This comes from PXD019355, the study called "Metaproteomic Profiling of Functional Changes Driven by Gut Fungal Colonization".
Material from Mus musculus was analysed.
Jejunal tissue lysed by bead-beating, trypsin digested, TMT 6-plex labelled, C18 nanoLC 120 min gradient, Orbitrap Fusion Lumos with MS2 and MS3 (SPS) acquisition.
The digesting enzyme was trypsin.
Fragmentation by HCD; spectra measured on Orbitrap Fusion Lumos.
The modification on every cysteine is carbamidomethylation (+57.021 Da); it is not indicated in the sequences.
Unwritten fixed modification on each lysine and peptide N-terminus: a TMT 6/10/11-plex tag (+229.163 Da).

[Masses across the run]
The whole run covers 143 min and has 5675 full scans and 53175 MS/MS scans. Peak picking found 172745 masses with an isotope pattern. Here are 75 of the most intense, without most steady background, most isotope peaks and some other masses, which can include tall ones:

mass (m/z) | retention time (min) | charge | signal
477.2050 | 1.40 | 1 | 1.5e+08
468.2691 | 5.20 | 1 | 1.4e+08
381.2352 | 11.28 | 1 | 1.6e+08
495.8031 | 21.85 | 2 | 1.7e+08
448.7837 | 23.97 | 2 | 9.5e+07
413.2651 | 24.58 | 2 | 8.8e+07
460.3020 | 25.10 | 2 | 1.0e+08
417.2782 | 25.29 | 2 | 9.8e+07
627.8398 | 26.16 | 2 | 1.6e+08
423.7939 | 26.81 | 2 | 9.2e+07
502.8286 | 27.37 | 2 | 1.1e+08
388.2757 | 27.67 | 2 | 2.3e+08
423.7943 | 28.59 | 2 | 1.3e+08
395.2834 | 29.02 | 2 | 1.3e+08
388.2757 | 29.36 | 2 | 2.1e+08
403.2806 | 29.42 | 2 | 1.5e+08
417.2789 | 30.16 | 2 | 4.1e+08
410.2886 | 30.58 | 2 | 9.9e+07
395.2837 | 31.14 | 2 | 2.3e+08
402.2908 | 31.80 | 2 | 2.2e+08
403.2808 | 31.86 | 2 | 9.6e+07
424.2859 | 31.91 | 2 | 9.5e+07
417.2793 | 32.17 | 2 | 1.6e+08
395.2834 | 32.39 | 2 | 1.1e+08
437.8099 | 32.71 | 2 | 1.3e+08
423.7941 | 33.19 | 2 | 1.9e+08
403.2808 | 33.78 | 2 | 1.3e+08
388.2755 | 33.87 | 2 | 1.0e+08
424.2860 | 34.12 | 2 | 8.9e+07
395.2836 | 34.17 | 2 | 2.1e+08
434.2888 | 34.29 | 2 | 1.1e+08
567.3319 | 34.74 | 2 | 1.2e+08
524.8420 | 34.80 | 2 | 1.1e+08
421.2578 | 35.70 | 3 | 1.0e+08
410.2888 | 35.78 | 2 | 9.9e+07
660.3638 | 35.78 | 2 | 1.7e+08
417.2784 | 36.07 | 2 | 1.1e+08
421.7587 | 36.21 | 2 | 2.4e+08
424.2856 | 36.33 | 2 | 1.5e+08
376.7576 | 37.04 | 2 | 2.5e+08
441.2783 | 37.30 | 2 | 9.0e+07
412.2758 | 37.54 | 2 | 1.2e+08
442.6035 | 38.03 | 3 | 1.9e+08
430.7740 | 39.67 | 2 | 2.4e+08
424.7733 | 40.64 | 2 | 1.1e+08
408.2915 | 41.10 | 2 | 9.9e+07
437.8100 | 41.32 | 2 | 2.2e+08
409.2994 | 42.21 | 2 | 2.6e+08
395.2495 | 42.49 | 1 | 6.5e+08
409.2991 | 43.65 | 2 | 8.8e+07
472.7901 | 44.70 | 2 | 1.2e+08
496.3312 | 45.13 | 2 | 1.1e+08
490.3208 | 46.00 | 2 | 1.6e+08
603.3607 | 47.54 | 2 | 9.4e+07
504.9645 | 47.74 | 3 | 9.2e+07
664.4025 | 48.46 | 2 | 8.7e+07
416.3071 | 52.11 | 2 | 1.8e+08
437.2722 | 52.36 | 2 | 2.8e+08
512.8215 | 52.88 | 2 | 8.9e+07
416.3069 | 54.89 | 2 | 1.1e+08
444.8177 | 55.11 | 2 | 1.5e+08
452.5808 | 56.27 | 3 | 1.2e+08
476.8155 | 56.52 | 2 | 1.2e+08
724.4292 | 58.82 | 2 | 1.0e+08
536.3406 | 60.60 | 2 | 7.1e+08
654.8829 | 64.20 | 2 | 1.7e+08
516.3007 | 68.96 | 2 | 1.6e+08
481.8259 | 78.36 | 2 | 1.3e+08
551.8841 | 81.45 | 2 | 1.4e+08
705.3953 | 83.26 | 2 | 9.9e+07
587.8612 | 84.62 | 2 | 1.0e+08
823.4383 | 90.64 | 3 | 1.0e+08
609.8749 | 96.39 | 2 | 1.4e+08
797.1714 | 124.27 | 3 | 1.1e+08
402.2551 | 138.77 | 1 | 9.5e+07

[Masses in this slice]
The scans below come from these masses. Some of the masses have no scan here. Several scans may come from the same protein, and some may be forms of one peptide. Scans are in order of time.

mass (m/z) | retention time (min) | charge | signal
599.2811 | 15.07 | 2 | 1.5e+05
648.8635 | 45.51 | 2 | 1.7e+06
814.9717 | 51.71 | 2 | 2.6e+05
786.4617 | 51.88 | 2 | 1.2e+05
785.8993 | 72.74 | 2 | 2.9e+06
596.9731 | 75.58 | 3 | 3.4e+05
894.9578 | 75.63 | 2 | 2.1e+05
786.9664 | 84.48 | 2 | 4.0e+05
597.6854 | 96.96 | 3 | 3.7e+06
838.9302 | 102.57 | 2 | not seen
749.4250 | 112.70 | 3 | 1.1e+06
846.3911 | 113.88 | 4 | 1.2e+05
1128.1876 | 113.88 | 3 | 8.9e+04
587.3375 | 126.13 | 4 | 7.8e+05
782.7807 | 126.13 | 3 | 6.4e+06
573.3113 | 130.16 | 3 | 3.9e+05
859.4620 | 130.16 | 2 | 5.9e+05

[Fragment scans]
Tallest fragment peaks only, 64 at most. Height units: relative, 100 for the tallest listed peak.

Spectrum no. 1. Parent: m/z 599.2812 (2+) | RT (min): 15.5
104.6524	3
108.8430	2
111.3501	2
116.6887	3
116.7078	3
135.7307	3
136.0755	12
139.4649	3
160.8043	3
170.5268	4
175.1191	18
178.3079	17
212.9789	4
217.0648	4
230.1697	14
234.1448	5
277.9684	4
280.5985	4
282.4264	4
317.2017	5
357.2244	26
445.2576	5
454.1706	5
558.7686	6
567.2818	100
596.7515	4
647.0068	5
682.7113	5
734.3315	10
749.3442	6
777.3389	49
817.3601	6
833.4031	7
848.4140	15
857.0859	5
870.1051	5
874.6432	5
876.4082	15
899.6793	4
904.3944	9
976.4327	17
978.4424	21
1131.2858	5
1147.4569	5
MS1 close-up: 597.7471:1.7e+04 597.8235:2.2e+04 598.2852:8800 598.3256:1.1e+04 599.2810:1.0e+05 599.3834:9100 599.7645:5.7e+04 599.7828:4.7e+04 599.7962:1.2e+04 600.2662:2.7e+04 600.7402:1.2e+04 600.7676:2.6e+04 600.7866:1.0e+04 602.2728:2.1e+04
Putative IDs:
- SQCGDVM[Oxidation]R (0.99)
Peak identities: precursor-CH4SO^2 567.28 | b5 777.34 | y3-CH4SO 357.22 | y1 175.12 | a6 848.41 | b6 876.41 | cleaved tag 230.17 | y7-CH4SO 817.36 | a5 749.34 | b1 317.20 | b2 445.26

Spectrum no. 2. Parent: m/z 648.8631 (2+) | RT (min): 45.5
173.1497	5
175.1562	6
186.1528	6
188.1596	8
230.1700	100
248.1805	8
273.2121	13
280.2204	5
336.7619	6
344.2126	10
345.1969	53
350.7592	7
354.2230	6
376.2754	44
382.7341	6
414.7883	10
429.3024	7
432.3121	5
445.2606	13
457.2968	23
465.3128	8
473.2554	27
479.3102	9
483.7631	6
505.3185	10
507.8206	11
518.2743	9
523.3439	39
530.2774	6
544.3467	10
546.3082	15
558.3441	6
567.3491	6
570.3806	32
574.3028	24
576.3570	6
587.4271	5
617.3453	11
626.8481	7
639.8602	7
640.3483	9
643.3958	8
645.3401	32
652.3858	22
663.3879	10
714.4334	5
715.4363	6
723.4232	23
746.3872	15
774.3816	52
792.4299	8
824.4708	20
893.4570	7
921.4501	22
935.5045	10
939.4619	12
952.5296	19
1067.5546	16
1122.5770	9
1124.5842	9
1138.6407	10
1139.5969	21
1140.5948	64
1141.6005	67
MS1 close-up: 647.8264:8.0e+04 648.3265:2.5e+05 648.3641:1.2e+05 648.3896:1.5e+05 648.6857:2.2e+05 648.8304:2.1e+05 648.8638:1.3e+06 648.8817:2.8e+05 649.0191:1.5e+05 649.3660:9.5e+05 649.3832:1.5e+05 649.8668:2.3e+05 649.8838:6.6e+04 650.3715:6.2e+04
Putative IDs:
- DQTAEFK (0.99)
Peak identities: cleaved tag 230.17 | b1 345.20 | b5 774.38 | y1 376.28 | y2 523.34 | b4 645.34 | b2 473.26 | b3 574.30 | y4 723.42 | b6 921.45 | y3 652.39 | y5 824.47 | y6 952.53 | a5 746.39 | a3 546.31 | a2 445.26 | a4 617.35 | y6-NH3 935.50 | precursor-NH3^2 640.35 | a6 893.46 | precursor-H2O^2 639.86

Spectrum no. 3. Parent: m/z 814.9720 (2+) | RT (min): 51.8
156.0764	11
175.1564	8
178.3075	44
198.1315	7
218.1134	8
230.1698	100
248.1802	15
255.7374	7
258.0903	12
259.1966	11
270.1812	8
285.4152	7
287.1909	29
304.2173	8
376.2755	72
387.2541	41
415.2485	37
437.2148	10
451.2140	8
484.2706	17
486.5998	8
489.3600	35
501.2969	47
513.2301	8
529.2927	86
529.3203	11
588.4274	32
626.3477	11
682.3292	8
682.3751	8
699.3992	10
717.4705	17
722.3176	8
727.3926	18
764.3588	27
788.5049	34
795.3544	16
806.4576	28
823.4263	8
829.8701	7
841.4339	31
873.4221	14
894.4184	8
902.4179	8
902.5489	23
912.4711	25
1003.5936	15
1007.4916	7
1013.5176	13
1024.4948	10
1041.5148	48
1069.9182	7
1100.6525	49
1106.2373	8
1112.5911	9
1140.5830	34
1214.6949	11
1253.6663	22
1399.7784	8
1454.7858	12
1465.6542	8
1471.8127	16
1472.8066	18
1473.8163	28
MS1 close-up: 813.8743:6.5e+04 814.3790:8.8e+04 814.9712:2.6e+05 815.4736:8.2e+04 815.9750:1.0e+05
Putative IDs:
- GQNPTNAEVLK (0.99)
Peak identities: cleaved tag 230.17 | b3 529.29 | y1 376.28 | y8 1100.65 | b8 1041.51 | a3 501.30 | a2 387.25 | b2 415.25 | y2 489.36 | y5 788.50 | b9 1140.58 | y3 588.43 | b6 841.43 | b1 287.19 | precursor-NH3^2 806.46 | b7 912.47 | y6 902.55 | b10 1253.67 | b5 727.39 | y4 717.47 | y7 1003.59 | a8 1013.52 | y9 1214.69 | b4 626.35 | a1 259.20 | a5 699.40 | b8-NH3 1024.49 | a9 1112.59 | int(PTNAE) 513.23 | b6-H2O 823.43

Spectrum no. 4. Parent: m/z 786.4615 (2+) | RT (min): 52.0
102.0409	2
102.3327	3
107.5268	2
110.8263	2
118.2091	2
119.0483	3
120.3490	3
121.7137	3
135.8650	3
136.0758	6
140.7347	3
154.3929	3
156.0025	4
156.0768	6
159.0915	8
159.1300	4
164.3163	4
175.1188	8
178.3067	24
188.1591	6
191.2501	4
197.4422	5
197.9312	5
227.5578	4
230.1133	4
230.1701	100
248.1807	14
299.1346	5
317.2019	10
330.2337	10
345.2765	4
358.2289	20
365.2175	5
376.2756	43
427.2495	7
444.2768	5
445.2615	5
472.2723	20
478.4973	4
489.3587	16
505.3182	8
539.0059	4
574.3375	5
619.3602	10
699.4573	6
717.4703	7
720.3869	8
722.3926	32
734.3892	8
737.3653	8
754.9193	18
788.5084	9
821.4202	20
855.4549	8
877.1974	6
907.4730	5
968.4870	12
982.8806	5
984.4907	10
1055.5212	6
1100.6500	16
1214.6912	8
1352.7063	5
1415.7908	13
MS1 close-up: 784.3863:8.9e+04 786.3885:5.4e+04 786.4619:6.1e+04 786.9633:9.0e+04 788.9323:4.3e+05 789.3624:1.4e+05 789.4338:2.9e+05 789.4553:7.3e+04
Relative to scan 3, the neutral mass is about 57.02 Da lighter. Recurring here: scan 3's y1, y2, y4, y5, y8 and y9. Shifted by that mass: that scan's b2 to 358.23 (b1 here), b3 to 472.27 (b2 here), b7 to 855.45 (b6 here), b8 to 984.49 (b7 here).
Putative IDs:
- QNPTNAEVLK (0.99)
Peak identities: cleaved tag 230.17 | y1 376.28 | b1 358.23 | b2 472.27 | y2 489.36 | y8 1100.65 | a1 330.23 | b7 984.49 | y5 788.51 | b6 855.45 | y9 1214.69 | y4 717.47 | y4-H2O 699.46 | a2 444.28

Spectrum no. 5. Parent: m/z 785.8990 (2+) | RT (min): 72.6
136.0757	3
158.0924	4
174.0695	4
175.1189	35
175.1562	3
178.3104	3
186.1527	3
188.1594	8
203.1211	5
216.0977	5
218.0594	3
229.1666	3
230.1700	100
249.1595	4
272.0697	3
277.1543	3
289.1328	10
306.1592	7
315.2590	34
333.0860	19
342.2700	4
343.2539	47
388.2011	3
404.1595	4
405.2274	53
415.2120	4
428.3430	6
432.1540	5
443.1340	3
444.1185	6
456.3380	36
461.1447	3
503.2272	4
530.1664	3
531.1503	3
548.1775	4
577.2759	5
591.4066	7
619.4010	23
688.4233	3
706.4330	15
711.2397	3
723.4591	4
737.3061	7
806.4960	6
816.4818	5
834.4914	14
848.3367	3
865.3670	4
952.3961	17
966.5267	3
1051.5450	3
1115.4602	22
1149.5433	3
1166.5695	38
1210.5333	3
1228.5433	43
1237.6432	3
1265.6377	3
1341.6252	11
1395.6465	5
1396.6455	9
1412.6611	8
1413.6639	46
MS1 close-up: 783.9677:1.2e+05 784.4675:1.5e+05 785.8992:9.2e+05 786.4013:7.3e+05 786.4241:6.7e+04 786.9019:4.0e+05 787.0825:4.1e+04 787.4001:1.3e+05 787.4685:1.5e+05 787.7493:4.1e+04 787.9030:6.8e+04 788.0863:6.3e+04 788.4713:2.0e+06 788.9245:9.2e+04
Putative IDs:
- ILYSQCGDVMR (0.99)
Peak identities: cleaved tag 230.17 | y3 405.23 | b1 343.25 | y10 1228.54 | b8 1166.57 | b2 456.34 | y1 175.12 | a1 315.26 | b3 619.40 | y9 1115.46 | int(CGD) 333.09 | y8 952.40 | b4 706.43 | b5 834.49 | y2-NH3 289.13 | y2 306.16 | a3 591.41 | y6 737.31 | a2 428.34 | a5 806.50 | y5 577.28 | b5-H2O 816.48 | int(CGDV) 432.15 | int(SQ) 216.10 | int(LY-CO) 249.16 | y7 865.37 | y4-NH3 503.23 | y1-NH3 158.09 | b4-H2O 688.42 | int(CG) 218.06 | b8-NH3 1149.54 | imm Y 136.08 | y7-NH3 848.34 | y3-NH3 388.20 | int(LY) 277.15 | int(QCGD) 461.14 | b9 1265.64 | b7 1051.55 | y10-H2O 1210.53 | a9 1237.64

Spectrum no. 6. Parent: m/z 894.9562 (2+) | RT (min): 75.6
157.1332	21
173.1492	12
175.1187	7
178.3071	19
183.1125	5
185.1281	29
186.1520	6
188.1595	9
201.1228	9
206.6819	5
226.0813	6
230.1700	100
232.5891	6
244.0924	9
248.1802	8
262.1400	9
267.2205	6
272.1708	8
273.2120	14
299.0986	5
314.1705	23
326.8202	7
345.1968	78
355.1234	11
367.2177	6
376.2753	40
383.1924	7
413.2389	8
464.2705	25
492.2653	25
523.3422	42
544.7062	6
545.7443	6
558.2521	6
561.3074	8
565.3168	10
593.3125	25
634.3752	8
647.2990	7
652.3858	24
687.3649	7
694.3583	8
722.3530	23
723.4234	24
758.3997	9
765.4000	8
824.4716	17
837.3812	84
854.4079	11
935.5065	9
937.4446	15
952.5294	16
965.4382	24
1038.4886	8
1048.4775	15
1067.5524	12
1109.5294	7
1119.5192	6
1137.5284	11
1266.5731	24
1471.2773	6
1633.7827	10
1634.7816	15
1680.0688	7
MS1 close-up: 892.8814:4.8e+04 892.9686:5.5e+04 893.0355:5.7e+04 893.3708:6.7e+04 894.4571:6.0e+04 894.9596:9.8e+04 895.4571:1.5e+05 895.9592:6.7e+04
Against scan 2, the neutral mass is about 492.19 Da heavier. Recurring here: that scan's b1, y1, y2, y3, y4, y5 and y6. Shifted by that mass: that scan's b2 to 965.44 (b6 here), b4 to 1137.53 (b8 here), b5 to 1266.57 (b9 here).
Putative IDs:
- DFTEDQTAEFK (0.99)
Peak identities: cleaved tag 230.17 | b5 837.38 | b1 345.20 | y2 523.34 | y1 376.28 | b3 593.31 | a2 464.27 | b2 492.27 | b6 965.44 | y4 723.42 | y3 652.39 | b9 1266.57 | b4 722.35 | y5 824.47 | y6 952.53 | a6 937.44 | b7-H2O 1048.48 | y7 1067.55 | b8 1137.53 | a3 565.32 | y6-NH3 935.51 | int(DQ) 244.09 | a4 694.36 | y3-H2O 634.38 | a8 1109.53 | b8-H2O 1119.52

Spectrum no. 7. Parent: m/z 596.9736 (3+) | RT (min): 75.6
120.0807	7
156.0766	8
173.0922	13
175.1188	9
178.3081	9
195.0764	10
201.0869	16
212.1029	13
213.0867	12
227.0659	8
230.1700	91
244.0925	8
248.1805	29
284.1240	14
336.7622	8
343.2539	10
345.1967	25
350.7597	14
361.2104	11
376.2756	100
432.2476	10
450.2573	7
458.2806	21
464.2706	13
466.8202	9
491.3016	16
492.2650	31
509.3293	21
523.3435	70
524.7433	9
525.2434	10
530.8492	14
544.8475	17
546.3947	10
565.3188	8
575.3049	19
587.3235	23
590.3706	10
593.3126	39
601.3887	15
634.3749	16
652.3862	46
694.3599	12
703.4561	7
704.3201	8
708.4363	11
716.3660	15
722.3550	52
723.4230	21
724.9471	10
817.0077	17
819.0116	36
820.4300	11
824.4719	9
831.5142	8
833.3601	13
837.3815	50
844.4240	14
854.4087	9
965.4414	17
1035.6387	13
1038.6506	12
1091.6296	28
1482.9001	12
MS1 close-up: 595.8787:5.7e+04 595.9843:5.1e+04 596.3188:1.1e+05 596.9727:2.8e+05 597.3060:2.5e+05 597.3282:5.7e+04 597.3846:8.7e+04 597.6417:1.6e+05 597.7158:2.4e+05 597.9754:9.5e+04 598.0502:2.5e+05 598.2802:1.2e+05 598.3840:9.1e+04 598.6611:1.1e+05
Same neutral mass as scan 6, in a different charge state and at about the same time. The peaks in common include scan 6's b4, b5, b6, y1, y2, y3, y4 and y5.
Putative IDs:
- DFTEDQTAEFK (0.99)
Peak identities: y1 376.28 | cleaved tag 230.17 | y2 523.34 | b4 722.36 | b5 837.38 | y3 652.39 | b3 593.31 | b2 492.27 | b1 345.20 | y4 723.42 | b3-H2O 575.30 | b6 965.44 | int(AE) 201.09 | y3-H2O 634.37 | a2 464.27 | int(TA) 173.09 | a4 694.36 | y5 824.47 | int(DQ) 244.09 | a3 565.32 | imm F 120.08

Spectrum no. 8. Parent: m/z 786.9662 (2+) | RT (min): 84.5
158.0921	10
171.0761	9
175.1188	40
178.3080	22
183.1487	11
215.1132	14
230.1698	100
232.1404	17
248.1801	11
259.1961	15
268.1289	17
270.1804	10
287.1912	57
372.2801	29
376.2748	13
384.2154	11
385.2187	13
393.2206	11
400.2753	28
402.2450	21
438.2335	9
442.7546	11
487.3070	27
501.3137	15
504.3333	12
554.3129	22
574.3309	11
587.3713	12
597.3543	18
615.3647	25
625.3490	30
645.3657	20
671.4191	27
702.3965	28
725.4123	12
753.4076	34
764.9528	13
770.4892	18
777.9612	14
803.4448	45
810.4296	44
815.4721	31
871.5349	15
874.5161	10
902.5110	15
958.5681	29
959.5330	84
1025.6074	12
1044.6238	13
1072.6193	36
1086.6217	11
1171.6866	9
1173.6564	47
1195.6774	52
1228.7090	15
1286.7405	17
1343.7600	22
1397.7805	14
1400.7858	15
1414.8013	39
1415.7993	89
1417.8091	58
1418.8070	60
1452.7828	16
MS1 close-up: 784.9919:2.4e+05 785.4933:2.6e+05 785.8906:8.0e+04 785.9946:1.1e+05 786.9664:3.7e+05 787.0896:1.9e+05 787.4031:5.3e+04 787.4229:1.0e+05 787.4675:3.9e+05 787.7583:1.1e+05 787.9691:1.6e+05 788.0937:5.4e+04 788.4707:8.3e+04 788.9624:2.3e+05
Putative IDs:
- GLSQSTVGIVGLGR (0.99)
Peak identities: cleaved tag 230.17 | b8 959.53 | b1 287.19 | y12 1173.66 | b6 803.44 | y1 175.12 | b9 1072.62 | y10 958.57 | a2 372.28 | b5 702.40 | b2 400.28 | b3 487.31 | y7 671.42 | b4 615.36 | y4 402.25 | y8 770.49 | b4-H2O 597.35 | y2 232.14 | y13 1286.74 | y5 501.31 | y9 871.53 | b7 902.51 | b11 1228.71 | a1 259.20 | y2-NH3 215.11 | precursor-H2O^2 777.96 | a9 1044.62 | y4-NH3 385.22 | a4 587.37 | y11 1086.62 | a7 874.52 | y1-NH3 158.09 | int(VGI) 270.18 | b10 1171.69

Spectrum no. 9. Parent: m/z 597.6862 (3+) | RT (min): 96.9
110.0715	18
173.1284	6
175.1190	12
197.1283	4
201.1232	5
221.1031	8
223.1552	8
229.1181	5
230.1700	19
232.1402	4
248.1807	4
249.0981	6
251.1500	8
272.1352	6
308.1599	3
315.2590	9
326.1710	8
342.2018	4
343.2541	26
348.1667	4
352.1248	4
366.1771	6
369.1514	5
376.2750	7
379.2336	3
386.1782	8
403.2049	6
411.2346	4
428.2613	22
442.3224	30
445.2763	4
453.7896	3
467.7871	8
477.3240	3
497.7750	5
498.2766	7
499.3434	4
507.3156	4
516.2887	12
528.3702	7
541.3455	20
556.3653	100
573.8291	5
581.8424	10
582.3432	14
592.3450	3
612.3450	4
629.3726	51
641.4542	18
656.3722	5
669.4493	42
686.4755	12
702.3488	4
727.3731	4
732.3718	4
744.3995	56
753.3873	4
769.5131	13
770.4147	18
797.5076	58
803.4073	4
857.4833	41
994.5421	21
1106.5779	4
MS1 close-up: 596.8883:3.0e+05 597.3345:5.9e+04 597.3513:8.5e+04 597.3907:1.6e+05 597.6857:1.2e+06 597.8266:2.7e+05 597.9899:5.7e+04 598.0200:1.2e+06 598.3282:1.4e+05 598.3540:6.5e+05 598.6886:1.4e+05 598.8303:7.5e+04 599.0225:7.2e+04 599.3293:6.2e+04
Putative IDs:
- LVNLQHLDLLNNR (0.99)
Peak identities: b3 556.37 | b5 797.51 | y6 744.40 | y5 629.37 | b4 669.45 | y7 857.48 | b2 442.32 | b1 343.25 | y8 994.54 | cleaved tag 230.17 | imm H 110.07 | a4 641.45 | b8^2 M+1 582.34 | a5 769.51 | y4 516.29 | y1 175.12 | b8^2 581.84 | a1 315.26 | b6^2 467.79 | y3-NH3 386.18 | int(HL) 251.15 | int(HL-CO) 223.16 | y4-H2O 498.28 | a3 528.37 | y3 403.20 | y2-NH3 272.14 | int(HLD) 366.18 | y8^2 497.78 | int(LD-CO) 201.12 | int(LD) 229.12 | int(LDL) 342.20 | y6-NH3 727.37 | y5-NH3 612.35

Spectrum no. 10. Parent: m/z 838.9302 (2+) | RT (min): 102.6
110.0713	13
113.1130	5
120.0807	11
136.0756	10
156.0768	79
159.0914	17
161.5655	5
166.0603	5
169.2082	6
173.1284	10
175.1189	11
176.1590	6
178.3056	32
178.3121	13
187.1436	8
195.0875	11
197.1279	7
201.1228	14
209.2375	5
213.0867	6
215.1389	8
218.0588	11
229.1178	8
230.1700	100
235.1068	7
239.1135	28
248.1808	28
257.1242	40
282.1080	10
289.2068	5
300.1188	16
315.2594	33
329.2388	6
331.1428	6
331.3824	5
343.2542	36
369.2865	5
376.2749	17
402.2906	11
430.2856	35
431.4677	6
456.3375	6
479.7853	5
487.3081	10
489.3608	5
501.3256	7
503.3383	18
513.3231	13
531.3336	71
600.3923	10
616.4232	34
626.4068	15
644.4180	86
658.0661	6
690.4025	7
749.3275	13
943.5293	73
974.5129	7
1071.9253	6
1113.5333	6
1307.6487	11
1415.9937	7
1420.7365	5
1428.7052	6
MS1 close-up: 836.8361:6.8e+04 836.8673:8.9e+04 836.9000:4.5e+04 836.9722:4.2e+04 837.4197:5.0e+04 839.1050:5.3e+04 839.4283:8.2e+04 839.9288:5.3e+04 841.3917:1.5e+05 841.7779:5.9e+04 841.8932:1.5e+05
Putative IDs:
- LSTLPSDFCGLTH (0.99)
Peak identities: cleaved tag 230.17 | b4 644.42 | y1 156.08 | b7 943.53 | b3 531.33 | y2 257.12 | b1 343.25 | b2 430.29 | a4 616.42 | a1 315.26 | y2-H2O 239.11 | a3 503.34 | int(PSD) 300.12 | b4-H2O 626.41 | b3-H2O 513.32 | imm H 110.07 | int(CG) 218.06 | a2 402.29 | imm F 120.08 | b10 1307.65 | int(PSD-H2O) 282.11 | int(TL-CO) 187.14 | int(TL) 215.14 | int(TL-H2O) 197.13 | int(CGL) 331.14 | b11 1420.74

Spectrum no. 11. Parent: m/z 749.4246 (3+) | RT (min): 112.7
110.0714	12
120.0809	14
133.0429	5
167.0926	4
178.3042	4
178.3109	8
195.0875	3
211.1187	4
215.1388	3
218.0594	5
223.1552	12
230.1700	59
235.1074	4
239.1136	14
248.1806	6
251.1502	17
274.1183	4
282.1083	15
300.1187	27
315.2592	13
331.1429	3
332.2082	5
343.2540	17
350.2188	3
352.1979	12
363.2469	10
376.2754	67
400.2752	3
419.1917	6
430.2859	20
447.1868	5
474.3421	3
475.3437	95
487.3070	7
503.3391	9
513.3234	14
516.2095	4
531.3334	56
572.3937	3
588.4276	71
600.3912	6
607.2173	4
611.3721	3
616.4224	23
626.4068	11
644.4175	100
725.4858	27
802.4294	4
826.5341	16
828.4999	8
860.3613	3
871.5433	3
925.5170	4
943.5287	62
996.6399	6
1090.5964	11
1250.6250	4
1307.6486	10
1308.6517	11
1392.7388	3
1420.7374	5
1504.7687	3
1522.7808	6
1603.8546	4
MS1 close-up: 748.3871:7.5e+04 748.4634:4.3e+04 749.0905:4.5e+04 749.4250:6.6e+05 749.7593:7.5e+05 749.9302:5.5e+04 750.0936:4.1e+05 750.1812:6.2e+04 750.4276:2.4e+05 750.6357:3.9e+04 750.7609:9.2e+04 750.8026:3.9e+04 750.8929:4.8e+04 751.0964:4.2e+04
Relative to scan 10, the neutral mass is about 569.41 Da heavier. Recurring here: that scan's b1, b2, b3, b4, b7, b10 and b11. Moved by the same mass: that scan's y1 to 725.49 (y4 here), y2 to 826.53 (y5 here).
Putative IDs:
- LSTLPSDFCGLTHLVK (0.99)
Peak identities: b4 644.42 | y2 475.34 | y3 588.43 | y1 376.28 | b7 943.53 | cleaved tag 230.17 | b3 531.33 | y4 725.49 | int(PSD) 300.12 | a4 616.42 | b2 430.29 | b1 343.25 | int(HL) 251.15 | y5 826.53 | int(PSD-H2O) 282.11 | int(TH) 239.11 | b3-H2O 513.32 | imm F 120.08 | a1 315.26 | int(HL-CO) 223.16 | imm H 110.07 | int(LTH) 352.20 | b10 M+1 1308.65 | b8 1090.60 | b4-H2O 626.41 | y4^2 363.25 | b10 1307.65 | a3 503.34 | b6 828.50 | y7 996.64 | int(CG) 218.06 | b11 1420.74 | int(PSDF) 447.19 | imm C(cam) 133.04 | b9 1250.63 | b7-H2O 925.52 | int(TH-CO) 211.12 | int(PSDFC) 607.22 | int(HLV) 350.22 | a11 1392.74 | int(CGL) 331.14 | int(TL) 215.14

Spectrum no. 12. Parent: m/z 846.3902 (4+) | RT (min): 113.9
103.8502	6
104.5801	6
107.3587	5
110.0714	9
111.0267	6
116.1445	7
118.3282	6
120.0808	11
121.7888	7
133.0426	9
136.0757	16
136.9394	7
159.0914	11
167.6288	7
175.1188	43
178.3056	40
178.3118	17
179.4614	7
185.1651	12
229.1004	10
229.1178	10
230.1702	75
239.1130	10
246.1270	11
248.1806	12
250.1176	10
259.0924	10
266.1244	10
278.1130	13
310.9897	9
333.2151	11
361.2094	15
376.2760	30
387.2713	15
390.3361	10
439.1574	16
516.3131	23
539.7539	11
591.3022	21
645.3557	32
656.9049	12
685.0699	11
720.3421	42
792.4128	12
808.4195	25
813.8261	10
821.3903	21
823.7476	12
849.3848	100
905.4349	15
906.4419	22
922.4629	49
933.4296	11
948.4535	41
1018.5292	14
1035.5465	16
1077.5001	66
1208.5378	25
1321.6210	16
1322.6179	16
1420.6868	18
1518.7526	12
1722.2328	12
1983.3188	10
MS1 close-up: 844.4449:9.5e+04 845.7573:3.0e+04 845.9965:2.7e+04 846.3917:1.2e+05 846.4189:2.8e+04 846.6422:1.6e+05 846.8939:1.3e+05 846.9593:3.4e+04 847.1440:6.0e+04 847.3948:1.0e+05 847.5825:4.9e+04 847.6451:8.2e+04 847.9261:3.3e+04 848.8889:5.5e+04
Putative IDs:
- MTEEEVEMLVAGHEDSNGCINYEELVR (0.99)
Peak identities: b5 849.38 | cleaved tag 230.17 | b7 1077.50 | y7 922.46 | y1 175.12 | b4 720.34 | b6 948.45 | y5 645.36 | y6 808.42 | b8 1208.54 | y4 516.31 | b3 591.30 | a5 821.39 | b10 1420.69 | int(GHED) 439.16 | y8 1035.55 | imm Y 136.08 | b9 M+1 1322.62 | b9 1321.62 | b1 361.21 | y7-NH3 905.43 | y3 387.27 | y8-NH3 1018.53 | int(NY) 278.11 | a1 333.22 | int(EE) 259.09 | int(AGH) 266.12 | int(EV) 229.12 | int(NY-CO) 250.12 | imm C(cam) 133.04 | imm H 110.07

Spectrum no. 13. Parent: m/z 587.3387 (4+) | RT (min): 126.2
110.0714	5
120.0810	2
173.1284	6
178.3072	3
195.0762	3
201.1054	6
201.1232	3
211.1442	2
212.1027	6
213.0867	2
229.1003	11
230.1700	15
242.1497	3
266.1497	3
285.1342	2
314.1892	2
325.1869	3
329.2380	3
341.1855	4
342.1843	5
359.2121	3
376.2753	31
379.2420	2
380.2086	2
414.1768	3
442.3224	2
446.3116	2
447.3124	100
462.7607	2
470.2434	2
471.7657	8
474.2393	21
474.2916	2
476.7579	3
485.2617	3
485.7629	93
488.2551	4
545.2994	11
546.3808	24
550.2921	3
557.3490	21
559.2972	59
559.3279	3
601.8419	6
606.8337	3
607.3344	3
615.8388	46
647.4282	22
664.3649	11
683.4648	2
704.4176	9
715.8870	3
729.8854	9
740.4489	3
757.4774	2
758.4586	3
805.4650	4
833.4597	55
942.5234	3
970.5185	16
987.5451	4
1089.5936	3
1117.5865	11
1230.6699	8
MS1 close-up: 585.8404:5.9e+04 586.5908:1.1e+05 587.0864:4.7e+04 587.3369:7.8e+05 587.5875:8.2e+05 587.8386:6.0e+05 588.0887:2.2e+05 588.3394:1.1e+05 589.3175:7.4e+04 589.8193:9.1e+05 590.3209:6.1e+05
Putative IDs:
- VLDFEHFLPMLQTVAK (0.99)
Peak identities: y2 447.31 | b6^2 485.76 | b7^2 559.30 | b5 833.46 | b8^2 615.84 | y1 376.28 | y3 546.38 | y4 647.43 | b3 557.35 | int(MLQT) 474.24 | b6 970.52 | cleaved tag 230.17 | b7 1117.59 | b9^2 664.36 | int(PM) 229.10 | b10^2 729.89 | b4 704.42 | b8 1230.67 | int(TV-CO) 173.13 | int(PM-CO) 201.11 | imm H 110.07 | int(LPM) 342.18 | a5 805.47 | b8-H2O^2 M+1 607.33 | b1 329.24 | a7 1089.59 | b8-H2O^2 606.83 | y5-NH3 758.46 | b6-H2O^2 476.76 | b7-H2O^2 550.29 | int(LQ) 242.15 | int(FEH) 414.18 | int(TV) 201.12 | a6 942.52 | imm F 120.08 | int(PMLQ) 470.24 | int(HF) 285.13 | y5-H2O 757.48 | b2 442.32 | y5-H2O^2 379.24 | int(LP) 211.14

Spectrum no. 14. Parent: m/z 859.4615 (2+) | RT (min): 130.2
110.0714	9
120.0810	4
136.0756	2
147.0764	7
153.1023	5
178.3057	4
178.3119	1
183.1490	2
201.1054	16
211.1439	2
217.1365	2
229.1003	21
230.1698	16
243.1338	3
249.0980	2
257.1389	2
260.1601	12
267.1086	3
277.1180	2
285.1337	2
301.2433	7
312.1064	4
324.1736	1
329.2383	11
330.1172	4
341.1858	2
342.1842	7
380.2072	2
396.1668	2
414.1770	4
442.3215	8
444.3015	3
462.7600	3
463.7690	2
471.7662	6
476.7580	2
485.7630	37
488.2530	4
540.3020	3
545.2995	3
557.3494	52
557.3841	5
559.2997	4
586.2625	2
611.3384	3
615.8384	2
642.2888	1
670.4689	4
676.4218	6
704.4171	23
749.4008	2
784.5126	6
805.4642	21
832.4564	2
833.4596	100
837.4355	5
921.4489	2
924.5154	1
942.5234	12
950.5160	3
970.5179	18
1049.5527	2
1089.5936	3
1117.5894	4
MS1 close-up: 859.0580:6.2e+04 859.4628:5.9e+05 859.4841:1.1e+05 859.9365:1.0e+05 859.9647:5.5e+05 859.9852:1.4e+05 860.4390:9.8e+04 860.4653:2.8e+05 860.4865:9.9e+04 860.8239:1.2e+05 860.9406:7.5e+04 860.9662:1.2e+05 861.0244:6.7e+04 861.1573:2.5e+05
Relative to scan 13, the neutral mass is about 628.42 Da lighter. The peaks in common include scan 13's b3, b4, b5, b6, b6^2, b7, b7^2 and b8^2.
Putative IDs:
- VLDFEHFLPMLQ (0.99)
Peak identities: b5 833.46 | b3 557.35 | b6^2 485.76 | b4 704.42 | int(PM) 229.10 | a5 805.46 | b6 970.52 | cleaved tag 230.17 | int(PM-CO) 201.11 | y2 260.16 | a6 942.52 | b1 329.24 | imm H 110.07 | b2 442.32 | y1 147.08 | a1 301.24 | int(LPM) 342.18 | a4 676.42 | int(FEH) 414.18 | imm F 120.08 | y4 488.25 | b7 1117.59 | b7^2 559.30 | a7 1089.59 | y2-NH3 243.13 | int(EH) 267.11 | b8^2 615.84 | int(LP-CO) 183.15 | b6-H2O^2 476.76 | int(FE) 277.12 | int(HF) 285.13 | int(HF-CO) 257.14 | int(LP) 211.14 | int(EH-H2O) 249.10 | int(FEH-H2O) 396.17

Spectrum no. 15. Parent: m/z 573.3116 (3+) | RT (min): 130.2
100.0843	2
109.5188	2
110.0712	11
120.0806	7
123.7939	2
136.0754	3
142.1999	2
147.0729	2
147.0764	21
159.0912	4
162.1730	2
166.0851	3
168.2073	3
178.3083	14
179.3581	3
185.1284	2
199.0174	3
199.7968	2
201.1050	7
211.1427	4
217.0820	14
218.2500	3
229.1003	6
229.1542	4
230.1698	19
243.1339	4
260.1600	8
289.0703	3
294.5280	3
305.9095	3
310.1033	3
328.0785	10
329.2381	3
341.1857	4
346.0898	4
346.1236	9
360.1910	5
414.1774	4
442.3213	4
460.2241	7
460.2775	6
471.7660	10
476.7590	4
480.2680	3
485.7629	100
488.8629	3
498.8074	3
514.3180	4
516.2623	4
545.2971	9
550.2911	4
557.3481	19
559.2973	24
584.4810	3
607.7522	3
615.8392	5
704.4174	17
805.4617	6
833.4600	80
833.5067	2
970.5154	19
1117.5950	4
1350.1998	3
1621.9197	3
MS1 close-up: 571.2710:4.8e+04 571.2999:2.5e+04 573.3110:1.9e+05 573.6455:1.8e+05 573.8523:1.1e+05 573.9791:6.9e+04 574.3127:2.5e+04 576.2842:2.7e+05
The same neutral mass as scan 14, in a different charge state and at about the same time. The peaks in common include scan 14's b5, b6, b6^2, b7, b7^2, b8^2, y1 and y2.
Putative IDs:
- VLDFEHFLPMLQ (0.99)
Peak identities: b6^2 485.76 | b5 833.46 | b7^2 559.30 | y1 147.08 | b3 557.35 | cleaved tag 230.17 | b6 970.52 | b4 704.42 | imm H 110.07 | y2 260.16 | imm F 120.08 | int(PM-CO) 201.11 | a5 805.46 | int(PM) 229.10 | b8^2 615.84 | b6-H2O^2 476.76 | int(FEH) 414.18 | b7 1117.60 | int(LP) 211.14 | b2 442.32 | y2-NH3 243.13 | b7-H2O^2 550.29 | b1 329.24

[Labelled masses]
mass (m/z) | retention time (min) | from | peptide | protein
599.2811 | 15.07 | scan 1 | SQCGDVM[Oxidation]R | Myl6
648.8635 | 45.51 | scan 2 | DQTAEFK | Myl6
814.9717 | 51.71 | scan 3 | GQNPTNAEVLK | Myl6 (or a close relative)
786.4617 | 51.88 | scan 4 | QNPTNAEVLK | Myl6 (or a close relative)
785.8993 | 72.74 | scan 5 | ILYSQCGDVMR | Myl6
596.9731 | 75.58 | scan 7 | DFTEDQTAEFK | Myl6
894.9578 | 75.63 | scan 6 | DFTEDQTAEFK | Myl6
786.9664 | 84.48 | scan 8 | GLSQSTVGIVGLGR | Grhpr
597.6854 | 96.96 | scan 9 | LVNLQHLDLLNNR | Lrrc59
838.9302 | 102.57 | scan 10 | LSTLPSDFCGLTH | Lrrc59
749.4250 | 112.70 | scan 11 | LSTLPSDFCGLTHLVK | Lrrc59
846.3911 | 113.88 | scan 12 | MTEEEVEMLVAGHEDSNGCINYEELVR | a variant or close relative of Myl6
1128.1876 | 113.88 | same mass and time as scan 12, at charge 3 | MTEEEVEMLVAGHEDSNGCINYEELVR | a variant or close relative of Myl6
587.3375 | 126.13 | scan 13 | VLDFEHFLPMLQTVAK | Myl6
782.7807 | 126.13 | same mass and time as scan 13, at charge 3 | VLDFEHFLPMLQTVAK | Myl6
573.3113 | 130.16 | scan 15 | VLDFEHFLPMLQ | Myl6
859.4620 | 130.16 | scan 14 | VLDFEHFLPMLQ | Myl6

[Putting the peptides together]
- Scans 1, 2, 3, 4, 5, 6, 7, 12, 13, 14 and 15: 9 peptides of Myosin light polypeptide 6 (Myl6, Q60605) or of its close relatives.
- Scans 9, 10 and 11: 3 peptides of Leucine-rich repeat-containing protein 59 (Lrrc59, Q922Q8). These scans cover residues 51-66 and 84-96 of its 307 residues.